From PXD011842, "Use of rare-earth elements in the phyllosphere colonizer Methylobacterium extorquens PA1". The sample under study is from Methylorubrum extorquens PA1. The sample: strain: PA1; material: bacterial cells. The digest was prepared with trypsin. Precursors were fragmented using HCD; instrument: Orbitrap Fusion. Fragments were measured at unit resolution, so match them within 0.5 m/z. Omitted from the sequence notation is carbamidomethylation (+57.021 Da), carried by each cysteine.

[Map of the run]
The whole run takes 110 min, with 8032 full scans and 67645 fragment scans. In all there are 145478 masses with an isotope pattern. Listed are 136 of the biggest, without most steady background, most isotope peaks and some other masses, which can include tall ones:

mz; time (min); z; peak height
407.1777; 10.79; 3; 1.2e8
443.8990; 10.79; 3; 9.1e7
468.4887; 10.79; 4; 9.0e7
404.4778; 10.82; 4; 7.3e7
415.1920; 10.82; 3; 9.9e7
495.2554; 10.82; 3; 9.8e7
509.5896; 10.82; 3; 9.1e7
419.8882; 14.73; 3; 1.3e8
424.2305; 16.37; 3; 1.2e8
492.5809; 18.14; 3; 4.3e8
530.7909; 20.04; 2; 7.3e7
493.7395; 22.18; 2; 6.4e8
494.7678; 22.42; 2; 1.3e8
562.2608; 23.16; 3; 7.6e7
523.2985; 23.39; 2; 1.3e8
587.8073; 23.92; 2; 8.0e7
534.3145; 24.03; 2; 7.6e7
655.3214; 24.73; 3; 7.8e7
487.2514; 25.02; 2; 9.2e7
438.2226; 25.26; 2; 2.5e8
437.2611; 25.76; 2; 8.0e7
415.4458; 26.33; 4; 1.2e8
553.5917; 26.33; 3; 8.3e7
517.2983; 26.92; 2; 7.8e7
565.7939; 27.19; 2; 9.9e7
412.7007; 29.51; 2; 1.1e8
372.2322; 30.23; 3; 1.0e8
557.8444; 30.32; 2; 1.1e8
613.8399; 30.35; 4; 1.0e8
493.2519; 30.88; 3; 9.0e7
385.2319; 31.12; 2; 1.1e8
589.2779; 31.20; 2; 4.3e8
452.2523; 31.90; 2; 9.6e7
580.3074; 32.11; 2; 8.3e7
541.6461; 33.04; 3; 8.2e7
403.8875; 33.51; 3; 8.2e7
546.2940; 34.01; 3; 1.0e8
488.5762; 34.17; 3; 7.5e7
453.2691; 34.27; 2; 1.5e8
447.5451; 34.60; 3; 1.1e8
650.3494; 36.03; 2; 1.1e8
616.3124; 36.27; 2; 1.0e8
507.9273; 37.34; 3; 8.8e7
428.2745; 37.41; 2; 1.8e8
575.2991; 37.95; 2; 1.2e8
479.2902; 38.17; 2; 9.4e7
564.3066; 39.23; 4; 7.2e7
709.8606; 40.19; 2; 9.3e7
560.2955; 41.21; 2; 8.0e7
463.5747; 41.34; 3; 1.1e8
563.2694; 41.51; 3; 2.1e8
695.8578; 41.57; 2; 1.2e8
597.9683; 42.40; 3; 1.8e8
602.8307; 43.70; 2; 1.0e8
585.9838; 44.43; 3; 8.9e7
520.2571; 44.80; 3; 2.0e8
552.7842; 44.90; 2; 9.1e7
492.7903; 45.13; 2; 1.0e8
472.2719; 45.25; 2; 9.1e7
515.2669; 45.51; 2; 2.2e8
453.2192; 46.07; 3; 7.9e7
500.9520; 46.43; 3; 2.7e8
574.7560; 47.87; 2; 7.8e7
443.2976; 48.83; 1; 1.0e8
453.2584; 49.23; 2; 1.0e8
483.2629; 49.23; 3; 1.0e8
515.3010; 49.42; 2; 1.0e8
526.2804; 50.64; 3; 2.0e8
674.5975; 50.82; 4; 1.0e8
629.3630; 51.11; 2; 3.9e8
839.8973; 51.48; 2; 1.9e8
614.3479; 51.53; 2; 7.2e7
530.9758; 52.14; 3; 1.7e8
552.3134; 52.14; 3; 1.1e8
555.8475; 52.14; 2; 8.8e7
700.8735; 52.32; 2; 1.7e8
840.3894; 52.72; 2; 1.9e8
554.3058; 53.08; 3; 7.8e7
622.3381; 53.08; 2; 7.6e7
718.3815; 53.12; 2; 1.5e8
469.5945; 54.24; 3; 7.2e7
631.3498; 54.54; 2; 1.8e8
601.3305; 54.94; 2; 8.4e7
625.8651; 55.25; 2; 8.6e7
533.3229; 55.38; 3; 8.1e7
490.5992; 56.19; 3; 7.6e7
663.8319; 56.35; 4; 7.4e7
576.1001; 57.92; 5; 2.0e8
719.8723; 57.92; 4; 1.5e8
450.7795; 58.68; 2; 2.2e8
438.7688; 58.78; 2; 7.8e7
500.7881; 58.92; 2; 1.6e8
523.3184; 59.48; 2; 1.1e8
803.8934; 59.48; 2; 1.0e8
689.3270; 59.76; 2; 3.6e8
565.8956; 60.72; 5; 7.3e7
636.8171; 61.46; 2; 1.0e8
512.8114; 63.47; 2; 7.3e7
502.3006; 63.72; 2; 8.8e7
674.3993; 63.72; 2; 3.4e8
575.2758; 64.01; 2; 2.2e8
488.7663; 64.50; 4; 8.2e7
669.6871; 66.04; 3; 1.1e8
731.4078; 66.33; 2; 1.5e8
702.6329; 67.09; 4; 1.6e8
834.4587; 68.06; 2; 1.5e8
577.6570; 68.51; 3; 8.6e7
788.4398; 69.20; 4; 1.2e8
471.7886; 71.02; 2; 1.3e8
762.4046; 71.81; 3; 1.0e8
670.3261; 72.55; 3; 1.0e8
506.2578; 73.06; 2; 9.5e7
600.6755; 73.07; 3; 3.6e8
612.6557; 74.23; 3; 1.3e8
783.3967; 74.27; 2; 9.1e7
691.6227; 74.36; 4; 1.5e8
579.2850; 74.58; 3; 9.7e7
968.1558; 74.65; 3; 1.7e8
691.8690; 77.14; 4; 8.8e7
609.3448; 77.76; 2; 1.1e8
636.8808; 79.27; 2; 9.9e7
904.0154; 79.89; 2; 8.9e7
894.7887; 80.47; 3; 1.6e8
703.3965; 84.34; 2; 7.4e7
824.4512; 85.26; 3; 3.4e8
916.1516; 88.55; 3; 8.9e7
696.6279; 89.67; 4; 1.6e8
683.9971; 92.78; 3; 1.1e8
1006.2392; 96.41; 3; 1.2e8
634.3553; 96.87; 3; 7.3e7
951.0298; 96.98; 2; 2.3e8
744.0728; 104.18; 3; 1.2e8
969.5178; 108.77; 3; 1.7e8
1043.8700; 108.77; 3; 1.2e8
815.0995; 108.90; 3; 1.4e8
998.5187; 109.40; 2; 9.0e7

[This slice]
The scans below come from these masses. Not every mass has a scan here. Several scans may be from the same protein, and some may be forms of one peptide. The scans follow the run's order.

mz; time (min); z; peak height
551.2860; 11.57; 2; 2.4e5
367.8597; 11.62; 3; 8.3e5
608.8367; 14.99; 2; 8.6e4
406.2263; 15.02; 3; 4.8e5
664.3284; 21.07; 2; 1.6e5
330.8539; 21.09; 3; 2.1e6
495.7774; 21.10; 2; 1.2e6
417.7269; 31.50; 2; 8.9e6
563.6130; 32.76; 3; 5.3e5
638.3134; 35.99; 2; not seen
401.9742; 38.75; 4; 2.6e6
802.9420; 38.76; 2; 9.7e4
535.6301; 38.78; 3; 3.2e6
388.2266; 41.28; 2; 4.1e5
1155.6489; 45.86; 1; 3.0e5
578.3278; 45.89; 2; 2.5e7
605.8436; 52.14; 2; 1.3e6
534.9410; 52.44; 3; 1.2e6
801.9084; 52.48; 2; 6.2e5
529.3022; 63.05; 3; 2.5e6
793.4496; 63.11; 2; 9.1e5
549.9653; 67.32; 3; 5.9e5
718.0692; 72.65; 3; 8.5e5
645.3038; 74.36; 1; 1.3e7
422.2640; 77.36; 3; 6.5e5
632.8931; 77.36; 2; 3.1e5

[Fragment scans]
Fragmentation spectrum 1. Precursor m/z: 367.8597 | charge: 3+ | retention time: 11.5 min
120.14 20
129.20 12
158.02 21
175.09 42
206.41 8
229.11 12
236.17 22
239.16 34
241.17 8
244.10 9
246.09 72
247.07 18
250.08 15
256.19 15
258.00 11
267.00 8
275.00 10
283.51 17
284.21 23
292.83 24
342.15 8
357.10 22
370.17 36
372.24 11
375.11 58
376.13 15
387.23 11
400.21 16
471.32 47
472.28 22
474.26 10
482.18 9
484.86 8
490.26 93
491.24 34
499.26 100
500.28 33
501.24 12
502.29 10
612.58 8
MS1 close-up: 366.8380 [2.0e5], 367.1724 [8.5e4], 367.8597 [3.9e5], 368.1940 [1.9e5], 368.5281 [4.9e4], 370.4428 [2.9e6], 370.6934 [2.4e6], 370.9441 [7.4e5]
Best candidate: VRNELDEAR
ID confidence: 99%
Source protein: ATP synthase subunit b 1 (atpF1, A9VYW7, Methylorubrum extorquens)
Peak assignments:
* 175.09 = y1
* 246.09 = y2
* 375.11 = y3
* 490.26 = y4
* 256.19 = b2
* 370.17 = b3
* 499.26 = b4
* 250.08 = b4(2+)
* 158.02 = y1-NH3
* 229.11 = y2-NH3
* 239.16 = b2-NH3
* 241.17 = b4-H2O(2+)
* 342.15 = a3
* 376.13 = y3 13C
* 491.24 = y4 13C
* 500.28 = b4 13C

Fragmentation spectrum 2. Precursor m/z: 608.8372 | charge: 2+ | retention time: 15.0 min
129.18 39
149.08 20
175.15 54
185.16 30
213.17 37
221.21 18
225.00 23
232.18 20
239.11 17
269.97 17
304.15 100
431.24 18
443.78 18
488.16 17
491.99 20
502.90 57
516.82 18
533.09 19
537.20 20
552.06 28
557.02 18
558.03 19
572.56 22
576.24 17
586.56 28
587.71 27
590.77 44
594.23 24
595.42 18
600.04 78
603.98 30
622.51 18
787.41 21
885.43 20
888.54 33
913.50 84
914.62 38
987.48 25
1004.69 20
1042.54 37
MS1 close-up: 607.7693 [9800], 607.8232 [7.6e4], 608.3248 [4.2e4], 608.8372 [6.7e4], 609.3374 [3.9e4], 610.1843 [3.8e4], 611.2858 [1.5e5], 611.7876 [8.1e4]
Best candidate: LVVTSGAREER
ID confidence: 98%
Source protein: Response regulator (KEC54_21285, A0AAX3WDY0, Methylorubrum extorquens)
Peak assignments:
* 175.15 = y1
* 304.15 = y2
* 502.90 = y9(2+)
* 213.17 = b2
* 913.50 = b9
* 1042.54 = b10
* 787.41 = y7-NH3
* 987.48 = y9-NH3
* 185.16 = a2
* 600.04 = prec-H2O(2+)
* 914.62 = b9 13C

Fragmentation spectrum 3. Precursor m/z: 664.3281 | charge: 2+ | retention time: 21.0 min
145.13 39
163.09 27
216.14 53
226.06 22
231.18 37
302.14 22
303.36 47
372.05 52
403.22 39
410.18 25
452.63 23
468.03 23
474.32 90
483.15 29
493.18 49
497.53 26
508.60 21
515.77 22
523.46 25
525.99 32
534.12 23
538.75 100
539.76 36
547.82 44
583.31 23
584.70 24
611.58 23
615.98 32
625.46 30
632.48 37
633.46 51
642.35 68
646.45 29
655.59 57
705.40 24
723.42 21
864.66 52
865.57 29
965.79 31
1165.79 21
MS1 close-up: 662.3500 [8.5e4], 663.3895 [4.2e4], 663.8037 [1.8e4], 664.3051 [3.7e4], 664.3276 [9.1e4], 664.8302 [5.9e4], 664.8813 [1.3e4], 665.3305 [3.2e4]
Best candidate: AANDPKPAVTEAGS
ID confidence: 90%
Source protein: Response regulator transcription factor (KEC54_01000, A0AAX3WFP2, Methylorubrum extorquens)
Peak assignments:
* 163.09 = y2
* 372.05 = b4
* 864.66 = b9
* 965.79 = b10
* 547.82 = b11(2+)
* 1165.79 = b12
* 583.31 = b12(2+)
* 655.59 = prec-H2O(2+)
* 865.57 = b9 13C

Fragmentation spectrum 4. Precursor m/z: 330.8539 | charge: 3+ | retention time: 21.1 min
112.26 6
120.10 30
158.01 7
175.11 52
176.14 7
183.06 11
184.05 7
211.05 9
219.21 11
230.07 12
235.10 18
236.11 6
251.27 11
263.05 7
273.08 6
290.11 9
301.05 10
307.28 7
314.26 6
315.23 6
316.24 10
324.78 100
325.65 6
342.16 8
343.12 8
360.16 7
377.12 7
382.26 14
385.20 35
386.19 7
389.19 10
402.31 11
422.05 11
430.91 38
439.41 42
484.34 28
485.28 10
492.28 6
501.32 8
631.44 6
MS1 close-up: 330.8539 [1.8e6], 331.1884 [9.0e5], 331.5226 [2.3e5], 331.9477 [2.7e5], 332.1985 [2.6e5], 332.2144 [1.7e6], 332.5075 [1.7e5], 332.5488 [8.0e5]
Best candidate: LNDFVARR
ID confidence: 99%
Source protein: ATP synthase subunit b 1 (atpF1, A9VYW7, Methylorubrum extorquens)
Peak assignments:
* 175.11 = y1
* 402.31 = y3
* 501.32 = y4
* 251.27 = y4(2+)
* 324.78 = y5(2+)
* 382.26 = y6(2+)
* 439.41 = y7(2+)
* 343.12 = b3
* 158.01 = y1-NH3
* 314.26 = y2-NH3
* 385.20 = y3-NH3
* 484.34 = y4-NH3
* 211.05 = b2-NH3
* 315.23 = a3
* 120.10 = imm. F
* 386.19 = y3-NH3 13C
* 485.28 = y4-NH3 13C

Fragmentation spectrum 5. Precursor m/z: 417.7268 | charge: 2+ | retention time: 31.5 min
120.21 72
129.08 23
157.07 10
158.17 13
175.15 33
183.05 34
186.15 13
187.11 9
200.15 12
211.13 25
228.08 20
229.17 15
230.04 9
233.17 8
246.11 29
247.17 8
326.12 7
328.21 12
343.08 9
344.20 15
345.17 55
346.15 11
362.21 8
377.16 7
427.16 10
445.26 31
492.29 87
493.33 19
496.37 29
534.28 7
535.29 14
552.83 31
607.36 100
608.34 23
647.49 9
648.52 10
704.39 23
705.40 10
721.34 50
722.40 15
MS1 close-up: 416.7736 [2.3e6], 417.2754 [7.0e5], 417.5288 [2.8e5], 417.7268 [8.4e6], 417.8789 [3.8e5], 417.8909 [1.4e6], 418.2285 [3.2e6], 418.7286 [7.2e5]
Relative to scan 4, this peptide measures about 156.10 Da lighter. Recurring here: scan 4's b3 and y1. Moved by the same mass: scan 4's y3 to 246.11 (y2 here), y4 to 345.17 (y3 here).
Best candidate: LNDFVAR
ID confidence: 99%
Source protein: ATP synthase subunit b 1 (atpF1, A9VYW7, Methylorubrum extorquens)
Peak assignments:
* 175.15 = y1
* 246.11 = y2
* 345.17 = y3
* 492.29 = y4
* 607.36 = y5
* 721.34 = y6
* 228.08 = b2
* 343.08 = b3
* 157.07 = y1-H2O
* 328.21 = y3-NH3
* 211.13 = b2-NH3
* 326.12 = b3-NH3
* 200.15 = a2
* 120.21 = imm. F
* 493.33 = y4 13C
* 608.34 = y5 13C
* 722.40 = y6 13C

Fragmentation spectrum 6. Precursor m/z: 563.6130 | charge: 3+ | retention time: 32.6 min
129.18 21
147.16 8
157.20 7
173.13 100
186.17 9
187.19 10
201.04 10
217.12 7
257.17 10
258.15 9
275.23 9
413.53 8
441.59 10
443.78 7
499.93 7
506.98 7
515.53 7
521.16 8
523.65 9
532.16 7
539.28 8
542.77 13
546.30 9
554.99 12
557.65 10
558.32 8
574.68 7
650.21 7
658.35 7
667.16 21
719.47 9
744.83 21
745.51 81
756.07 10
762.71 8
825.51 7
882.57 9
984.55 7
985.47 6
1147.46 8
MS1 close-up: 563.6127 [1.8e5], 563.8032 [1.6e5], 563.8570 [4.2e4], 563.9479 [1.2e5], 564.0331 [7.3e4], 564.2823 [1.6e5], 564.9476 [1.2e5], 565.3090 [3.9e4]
Best candidate: SIGVGQYQHDVTEQK
ID confidence: 99%
Source protein: Small ribosomal subunit protein bS1 (BK022_25100, A0A1S1P226, Methylorubrum extorquens)
Peak assignments:
* 147.16 = y1
* 275.23 = y2
* 719.47 = y6
* 984.55 = y8
* 1147.46 = y9
* 574.68 = y9(2+)
* 667.16 = y11(2+)
* 744.83 = y13(2+)
* 201.04 = b2
* 129.18 = y1-H2O
* 257.17 = y2-H2O
* 173.13 = a2
* 557.65 = prec-H2O(3+)

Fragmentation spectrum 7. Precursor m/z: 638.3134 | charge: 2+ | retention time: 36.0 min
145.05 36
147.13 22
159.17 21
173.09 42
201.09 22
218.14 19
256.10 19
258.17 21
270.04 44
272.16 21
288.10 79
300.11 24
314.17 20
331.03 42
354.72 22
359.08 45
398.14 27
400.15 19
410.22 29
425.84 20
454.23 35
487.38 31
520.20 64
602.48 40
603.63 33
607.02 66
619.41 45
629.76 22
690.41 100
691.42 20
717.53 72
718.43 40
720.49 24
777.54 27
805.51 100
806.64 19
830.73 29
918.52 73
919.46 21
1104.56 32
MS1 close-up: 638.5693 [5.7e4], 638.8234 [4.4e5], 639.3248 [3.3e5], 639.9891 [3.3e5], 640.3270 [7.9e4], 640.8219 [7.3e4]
Best candidate: EATGSLDDAQLR
ID confidence: 95%
Source protein: Small ribosomal subunit protein bS1 (BK022_25100, A0A1S1P226, Methylorubrum extorquens)
Peak assignments:
* 288.10 = y2
* 487.38 = y4
* 602.48 = y5
* 717.53 = y6
* 830.73 = y7
* 201.09 = b2
* 359.08 = b4
* 173.09 = a2
* 718.43 = y6 13C

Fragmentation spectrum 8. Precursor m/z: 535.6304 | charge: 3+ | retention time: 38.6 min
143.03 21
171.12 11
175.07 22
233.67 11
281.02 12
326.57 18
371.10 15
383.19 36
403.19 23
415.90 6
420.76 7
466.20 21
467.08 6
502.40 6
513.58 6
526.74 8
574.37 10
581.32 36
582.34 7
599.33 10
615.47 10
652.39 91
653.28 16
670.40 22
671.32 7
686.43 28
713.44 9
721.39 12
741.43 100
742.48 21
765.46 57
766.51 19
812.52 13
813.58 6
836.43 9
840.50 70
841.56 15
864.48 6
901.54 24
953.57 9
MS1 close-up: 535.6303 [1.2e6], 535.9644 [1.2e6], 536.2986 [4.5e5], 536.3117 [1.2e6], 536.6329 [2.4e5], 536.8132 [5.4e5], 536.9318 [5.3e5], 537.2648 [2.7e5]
Best candidate: LREEAAAVLADYKR
ID confidence: 99%
Source protein: ATP synthase subunit b 1 (atpF1, A9VYW7, Methylorubrum extorquens)
Peak assignments:
* 175.07 = y1
* 466.20 = y3
* 233.67 = y3(2+)
* 581.32 = y4
* 652.39 = y5
* 765.46 = y6
* 383.19 = y6(2+)
* 864.48 = y7
* 403.19 = y11(3+)
* 599.33 = b5
* 670.40 = b6
* 741.43 = b7
* 371.10 = b7(2+)
* 840.50 = b8
* 420.76 = b8(2+)
* 953.57 = b9
* 467.08 = y3 13C
* 653.28 = y5 13C
* 671.32 = b6 13C
* 742.48 = b7 13C
* 766.51 = y6 13C
* 841.56 = b8 13C

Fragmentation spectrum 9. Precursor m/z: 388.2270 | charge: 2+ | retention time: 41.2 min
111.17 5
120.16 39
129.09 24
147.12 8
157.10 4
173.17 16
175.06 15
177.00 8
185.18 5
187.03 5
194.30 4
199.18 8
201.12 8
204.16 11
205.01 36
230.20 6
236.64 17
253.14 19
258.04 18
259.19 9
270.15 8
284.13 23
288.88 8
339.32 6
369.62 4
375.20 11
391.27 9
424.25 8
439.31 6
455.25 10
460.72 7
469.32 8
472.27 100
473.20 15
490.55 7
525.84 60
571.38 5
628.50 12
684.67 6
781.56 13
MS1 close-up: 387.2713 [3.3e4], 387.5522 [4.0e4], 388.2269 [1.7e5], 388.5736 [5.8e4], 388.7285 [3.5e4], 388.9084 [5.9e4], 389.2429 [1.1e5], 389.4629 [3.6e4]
Best candidate: FGVPTVR
ID confidence: 99%
Source protein: Small ribosomal subunit protein bS1 (BK022_25100, A0A1S1P226, Methylorubrum extorquens)
Peak assignments:
* 175.06 = y1
* 375.20 = y3
* 472.27 = y4
* 236.64 = y4(2+)
* 571.38 = y5
* 205.01 = b2
* 157.10 = y1-H2O
* 455.25 = y4-NH3
* 187.03 = b2-H2O
* 177.00 = a2
* 473.20 = y4 13C

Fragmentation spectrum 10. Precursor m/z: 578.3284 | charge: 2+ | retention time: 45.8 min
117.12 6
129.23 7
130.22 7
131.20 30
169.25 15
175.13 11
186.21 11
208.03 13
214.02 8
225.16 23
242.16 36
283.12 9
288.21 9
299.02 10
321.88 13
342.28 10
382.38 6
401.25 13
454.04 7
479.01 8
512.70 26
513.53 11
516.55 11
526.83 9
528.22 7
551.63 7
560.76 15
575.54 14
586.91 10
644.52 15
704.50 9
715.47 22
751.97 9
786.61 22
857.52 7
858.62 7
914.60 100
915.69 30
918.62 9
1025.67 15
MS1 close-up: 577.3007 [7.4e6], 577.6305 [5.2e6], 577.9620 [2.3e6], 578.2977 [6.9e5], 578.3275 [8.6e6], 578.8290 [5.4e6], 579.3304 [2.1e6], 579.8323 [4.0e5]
Best candidate: LQGAAAQDLLR
ID confidence: 99%
Source protein: ATP synthase subunit b 1 (atpF1, A9VYW7, Methylorubrum extorquens)
Peak assignments:
* 175.13 = y1
* 288.21 = y2
* 401.25 = y3
* 516.55 = y4
* 644.52 = y5
* 715.47 = y6
* 786.61 = y7
* 857.52 = y8
* 914.60 = y9
* 242.16 = b2
* 299.02 = b3
* 1025.67 = y10-NH3
* 225.16 = b2-NH3
* 214.02 = a2
* 342.28 = a4
* 915.69 = y9 13C

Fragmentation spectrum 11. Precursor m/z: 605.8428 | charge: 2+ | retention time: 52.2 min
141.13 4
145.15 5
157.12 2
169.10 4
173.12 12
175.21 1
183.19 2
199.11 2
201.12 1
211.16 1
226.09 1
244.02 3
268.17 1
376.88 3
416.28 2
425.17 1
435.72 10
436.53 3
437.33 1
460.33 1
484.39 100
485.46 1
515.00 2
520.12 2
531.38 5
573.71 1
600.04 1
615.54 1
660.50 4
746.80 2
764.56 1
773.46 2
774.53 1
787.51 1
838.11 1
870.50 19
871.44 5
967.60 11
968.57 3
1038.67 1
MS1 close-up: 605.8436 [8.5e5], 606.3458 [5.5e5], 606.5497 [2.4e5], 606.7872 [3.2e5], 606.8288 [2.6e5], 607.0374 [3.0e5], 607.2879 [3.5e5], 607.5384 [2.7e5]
Best candidate: TAAPPLEAIATR
ID confidence: 99%
Source protein: Adenosylmethionine-8-amino-7-oxononanoate aminotransferase (bioA, A0AAX3WJ41, Methylorubrum extorquens)
Peak assignments:
* 460.33 = y4
* 531.38 = y5
* 660.50 = y6
* 870.50 = y8
* 435.72 = y8(2+)
* 967.60 = y9
* 484.39 = y9(2+)
* 520.12 = y10(2+)
* 173.12 = b2
* 244.02 = b3
* 157.12 = y1-H2O
* 145.15 = a2
* 871.44 = y8 13C
* 968.57 = y9 13C

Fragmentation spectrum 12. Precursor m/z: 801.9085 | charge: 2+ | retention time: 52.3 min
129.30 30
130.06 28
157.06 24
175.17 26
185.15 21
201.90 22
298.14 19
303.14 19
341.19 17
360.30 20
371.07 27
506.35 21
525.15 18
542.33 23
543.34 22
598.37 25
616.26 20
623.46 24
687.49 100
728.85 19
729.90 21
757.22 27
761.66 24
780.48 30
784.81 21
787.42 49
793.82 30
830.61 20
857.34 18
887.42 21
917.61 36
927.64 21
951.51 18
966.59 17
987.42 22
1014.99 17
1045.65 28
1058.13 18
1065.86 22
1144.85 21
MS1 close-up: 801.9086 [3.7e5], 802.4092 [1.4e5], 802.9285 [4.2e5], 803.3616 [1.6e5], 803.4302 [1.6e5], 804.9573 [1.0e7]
Best candidate: TEAEREAEAIISGAR
ID confidence: 90%
Source protein: ATP synthase subunit b 1 (atpF1, A9VYW7, Methylorubrum extorquens)
Peak assignments:
* 175.17 = y1
* 303.14 = y3
* 687.49 = y7
* 887.42 = y9
* 787.42 = b7
* 987.42 = b9
* 157.06 = y1-H2O
* 598.37 = y6-H2O

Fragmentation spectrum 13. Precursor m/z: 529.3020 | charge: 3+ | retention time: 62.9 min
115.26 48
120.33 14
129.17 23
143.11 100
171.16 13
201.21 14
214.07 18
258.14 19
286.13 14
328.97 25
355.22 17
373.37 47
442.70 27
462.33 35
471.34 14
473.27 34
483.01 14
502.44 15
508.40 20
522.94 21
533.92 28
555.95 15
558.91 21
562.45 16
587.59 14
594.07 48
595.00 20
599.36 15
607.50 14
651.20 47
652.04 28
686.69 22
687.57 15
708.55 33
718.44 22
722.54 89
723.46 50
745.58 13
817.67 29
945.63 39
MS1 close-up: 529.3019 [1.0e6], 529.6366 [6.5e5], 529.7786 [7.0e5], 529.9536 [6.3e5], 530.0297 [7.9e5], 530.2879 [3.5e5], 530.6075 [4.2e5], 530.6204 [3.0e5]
Best candidate: AAAADAAVKVSETLLR
ID confidence: 99%
Source protein: ATP synthase subunit b 1 (atpF1, A9VYW7, Methylorubrum extorquens)
Peak assignments:
* 201.21 = y3(2+)
* 502.44 = y4
* 718.44 = y6
* 945.63 = y8
* 473.27 = y8(2+)
* 522.94 = y9(2+)
* 594.07 = y11(2+)
* 651.20 = y12(2+)
* 722.54 = y14(2+)
* 143.11 = b2
* 214.07 = b3
* 471.34 = b6
* 533.92 = b12-H2O(2+)
* 115.26 = a2

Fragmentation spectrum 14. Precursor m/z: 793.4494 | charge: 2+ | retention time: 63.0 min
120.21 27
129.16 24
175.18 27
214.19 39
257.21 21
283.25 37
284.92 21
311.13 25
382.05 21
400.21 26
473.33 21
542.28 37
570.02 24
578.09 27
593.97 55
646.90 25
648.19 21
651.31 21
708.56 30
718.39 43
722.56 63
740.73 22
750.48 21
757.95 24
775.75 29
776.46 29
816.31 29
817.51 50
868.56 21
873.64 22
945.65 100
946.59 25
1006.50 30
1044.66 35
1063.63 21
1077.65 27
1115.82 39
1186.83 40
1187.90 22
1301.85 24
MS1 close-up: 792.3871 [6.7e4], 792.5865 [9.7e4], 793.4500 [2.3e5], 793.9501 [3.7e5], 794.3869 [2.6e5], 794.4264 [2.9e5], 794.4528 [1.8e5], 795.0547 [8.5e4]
The same neutral mass as scan 13, at another charge and at about the same time. The peaks in common include scan 13's b3, y6, y8, y8(2+), y11(2+), y12(2+) and y14(2+).
Best candidate: AAAADAAVKVSETLLR
ID confidence: 99%
Source protein: ATP synthase subunit b 1 (atpF1, A9VYW7, Methylorubrum extorquens)
Peak assignments:
* 175.18 = y1
* 718.39 = y6
* 817.51 = y7
* 945.65 = y8
* 473.33 = y8(2+)
* 1044.66 = y9
* 1115.82 = y10
* 1186.83 = y11
* 593.97 = y11(2+)
* 1301.85 = y12
* 651.31 = y12(2+)
* 722.56 = y14(2+)
* 757.95 = y15(2+)
* 214.19 = b3
* 400.21 = b5
* 542.28 = b7
* 868.56 = b10
* 257.21 = a4
* 946.59 = y8 13C
* 1187.90 = y11 13C

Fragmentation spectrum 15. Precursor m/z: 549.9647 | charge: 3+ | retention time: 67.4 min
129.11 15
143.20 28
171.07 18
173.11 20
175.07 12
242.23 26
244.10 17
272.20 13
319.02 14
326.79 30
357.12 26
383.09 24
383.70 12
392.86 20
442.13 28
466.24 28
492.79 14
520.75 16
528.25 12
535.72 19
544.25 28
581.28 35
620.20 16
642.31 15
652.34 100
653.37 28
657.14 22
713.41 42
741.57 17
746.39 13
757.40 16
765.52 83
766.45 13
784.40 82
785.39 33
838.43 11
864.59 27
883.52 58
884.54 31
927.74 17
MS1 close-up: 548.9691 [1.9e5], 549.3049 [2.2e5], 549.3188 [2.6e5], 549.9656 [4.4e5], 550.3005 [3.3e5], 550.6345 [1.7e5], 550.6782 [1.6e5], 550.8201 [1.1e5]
Against scan 8, this peptide measures about 43.00 Da heavier. Shared peaks include that scan's y1, y3, y4, y5, y6 and y7. Shifted by that mass, divided by the ion's charge: scan 8's b5 to 642.31, b6 to 713.41, b7 to 784.40, b7(2+) to 392.86, b8 to 883.52.
Best candidate: (carb)-LREEAAAVLADYKR
ID confidence: 50%
Source protein: ATP synthase subunit b 1 (atpF1, A9VYW7, Methylorubrum extorquens), if the peptide is right
Peak assignments:
* 175.07 = y1
* 466.24 = y3
* 581.28 = y4
* 652.34 = y5
* 326.79 = y5(2+)
* 765.52 = y6
* 864.59 = y7
* 746.39 = y13(2+)
* 642.31 = b5
* 713.41 = b6
* 357.12 = b6(2+)
* 784.40 = b7
* 392.86 = b7(2+)
* 883.52 = b8
* 129.11 = a1
* 383.70 = b7-H2O(2+) or y6(2+)
* 442.13 = b3 or b8(2+)
* 544.25 = prec-H2O(3+)
* 653.37 = y5 13C
* 766.45 = y6 13C
* 785.39 = b7 13C
* 884.54 = b8 13C

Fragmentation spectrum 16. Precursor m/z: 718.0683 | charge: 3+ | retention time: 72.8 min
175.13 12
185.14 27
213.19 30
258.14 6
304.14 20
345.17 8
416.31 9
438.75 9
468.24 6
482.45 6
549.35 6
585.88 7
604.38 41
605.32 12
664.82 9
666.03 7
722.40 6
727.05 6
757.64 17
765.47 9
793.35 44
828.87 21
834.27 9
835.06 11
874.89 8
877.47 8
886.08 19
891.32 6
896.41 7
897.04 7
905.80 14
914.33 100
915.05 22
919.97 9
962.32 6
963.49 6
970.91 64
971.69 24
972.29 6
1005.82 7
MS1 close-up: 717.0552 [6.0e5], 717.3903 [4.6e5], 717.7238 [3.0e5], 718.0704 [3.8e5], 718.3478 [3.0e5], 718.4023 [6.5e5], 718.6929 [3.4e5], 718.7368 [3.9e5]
Best candidate: VLIGNAAALRPLSPAAFADER
ID confidence: 90%
Source protein: Small ribosomal subunit protein bS1 (BK022_25100, A0A1S1P226, Methylorubrum extorquens)
Peak assignments:
* 175.13 = y1
* 304.14 = y2
* 438.75 = y8(2+)
* 757.64 = y14(2+)
* 793.35 = y15(2+)
* 828.87 = y16(2+)
* 914.33 = y18(2+)
* 970.91 = y19(2+)
* 213.19 = b2
* 185.14 = a2

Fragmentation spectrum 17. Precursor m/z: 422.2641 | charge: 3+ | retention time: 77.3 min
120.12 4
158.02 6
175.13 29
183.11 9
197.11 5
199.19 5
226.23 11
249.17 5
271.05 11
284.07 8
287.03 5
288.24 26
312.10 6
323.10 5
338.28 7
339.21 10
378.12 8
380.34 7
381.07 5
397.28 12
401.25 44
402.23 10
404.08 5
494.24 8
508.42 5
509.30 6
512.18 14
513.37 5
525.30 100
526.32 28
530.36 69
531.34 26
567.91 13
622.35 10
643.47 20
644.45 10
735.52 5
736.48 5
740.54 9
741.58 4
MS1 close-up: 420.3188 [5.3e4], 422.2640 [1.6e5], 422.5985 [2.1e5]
Best candidate: KPWLPLELLR
ID confidence: 99%
Source protein: Response regulator (KEC54_21285, A0AAX3WDY0, Methylorubrum extorquens)
Peak assignments:
* 175.13 = y1
* 288.24 = y2
* 401.25 = y3
* 530.36 = y4
* 643.47 = y5
* 740.54 = y6
* 226.23 = b2
* 525.30 = b4
* 622.35 = b5
* 735.52 = b6
* 508.42 = b4-NH3
* 402.23 = y3 13C
* 526.32 = b4 13C
* 531.34 = y4 13C
* 644.45 = y5 13C
* 741.58 = y6 13C

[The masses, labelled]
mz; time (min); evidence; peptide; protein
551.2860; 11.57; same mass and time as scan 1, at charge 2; VRNELDEAR; atpF1
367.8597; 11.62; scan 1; VRNELDEAR; atpF1
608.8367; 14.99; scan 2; LVVTSGAREER; Response regulator (A0AAX3WDY0)
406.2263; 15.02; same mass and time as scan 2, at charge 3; LVVTSGAREER; Response regulator (A0AAX3WDY0)
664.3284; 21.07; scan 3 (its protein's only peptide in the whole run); AANDPKPAVTEAGS; Response regulator transcription factor (A0AAX3WFP2) (rests on one peptide)
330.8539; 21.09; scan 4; LNDFVARR; atpF1
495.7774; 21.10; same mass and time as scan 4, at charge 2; LNDFVARR; atpF1
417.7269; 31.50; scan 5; LNDFVAR; atpF1
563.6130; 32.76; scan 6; SIGVGQYQHDVTEQK; Small ribosomal subunit protein bS1 (A0A1S1P226)
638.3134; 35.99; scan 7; EATGSLDDAQLR; Small ribosomal subunit protein bS1 (A0A1S1P226)
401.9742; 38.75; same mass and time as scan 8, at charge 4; LREEAAAVLADYKR; atpF1
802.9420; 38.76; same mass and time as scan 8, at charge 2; LREEAAAVLADYKR; atpF1
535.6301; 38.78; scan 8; LREEAAAVLADYKR; atpF1
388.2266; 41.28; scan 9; FGVPTVR; Small ribosomal subunit protein bS1 (A0A1S1P226)
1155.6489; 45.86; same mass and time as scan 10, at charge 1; LQGAAAQDLLR; atpF1
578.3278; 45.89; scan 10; LQGAAAQDLLR; atpF1
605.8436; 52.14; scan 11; TAAPPLEAIATR; bioA
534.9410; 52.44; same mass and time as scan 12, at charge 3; TEAEREAEAIISGAR; atpF1
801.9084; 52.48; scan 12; TEAEREAEAIISGAR; atpF1
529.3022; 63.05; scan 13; AAAADAAVKVSETLLR; atpF1
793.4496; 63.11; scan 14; AAAADAAVKVSETLLR; atpF1
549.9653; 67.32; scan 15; (carb)-LREEAAAVLADYKR (uncertain); atpF1, if the peptide is right
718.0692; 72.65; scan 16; VLIGNAAALRPLSPAAFADER; Small ribosomal subunit protein bS1 (A0A1S1P226)
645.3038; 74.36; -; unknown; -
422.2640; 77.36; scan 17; KPWLPLELLR; Response regulator (A0AAX3WDY0)
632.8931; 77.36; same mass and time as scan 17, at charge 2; KPWLPLELLR; Response regulator (A0AAX3WDY0)

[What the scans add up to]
- Scans 1, 4, 5, 8, 10, 12, 13 and 14: 7 peptides of ATP synthase subunit b 1 (atpF1, A9VYW7, Methylorubrum extorquens). These scans cover residues 40-48, 50-63, 66-80, 94-101, 122-137 and 140-150 of its 162 residues. Scan 15 may belong here too.
- Scans 2 and 17: 2 peptides of Response regulator (KEC54_21285, A0AAX3WDY0, Methylorubrum extorquens). These scans cover residues 85-95 and 108-117 of its 129 residues.
- Scans 6, 7, 9 and 16: 4 peptides of Small ribosomal subunit protein bS1 (BK022_25100, A0A1S1P226, Methylorubrum extorquens). These scans cover residues 41-52, 464-478 and 589-616 of its 739 residues.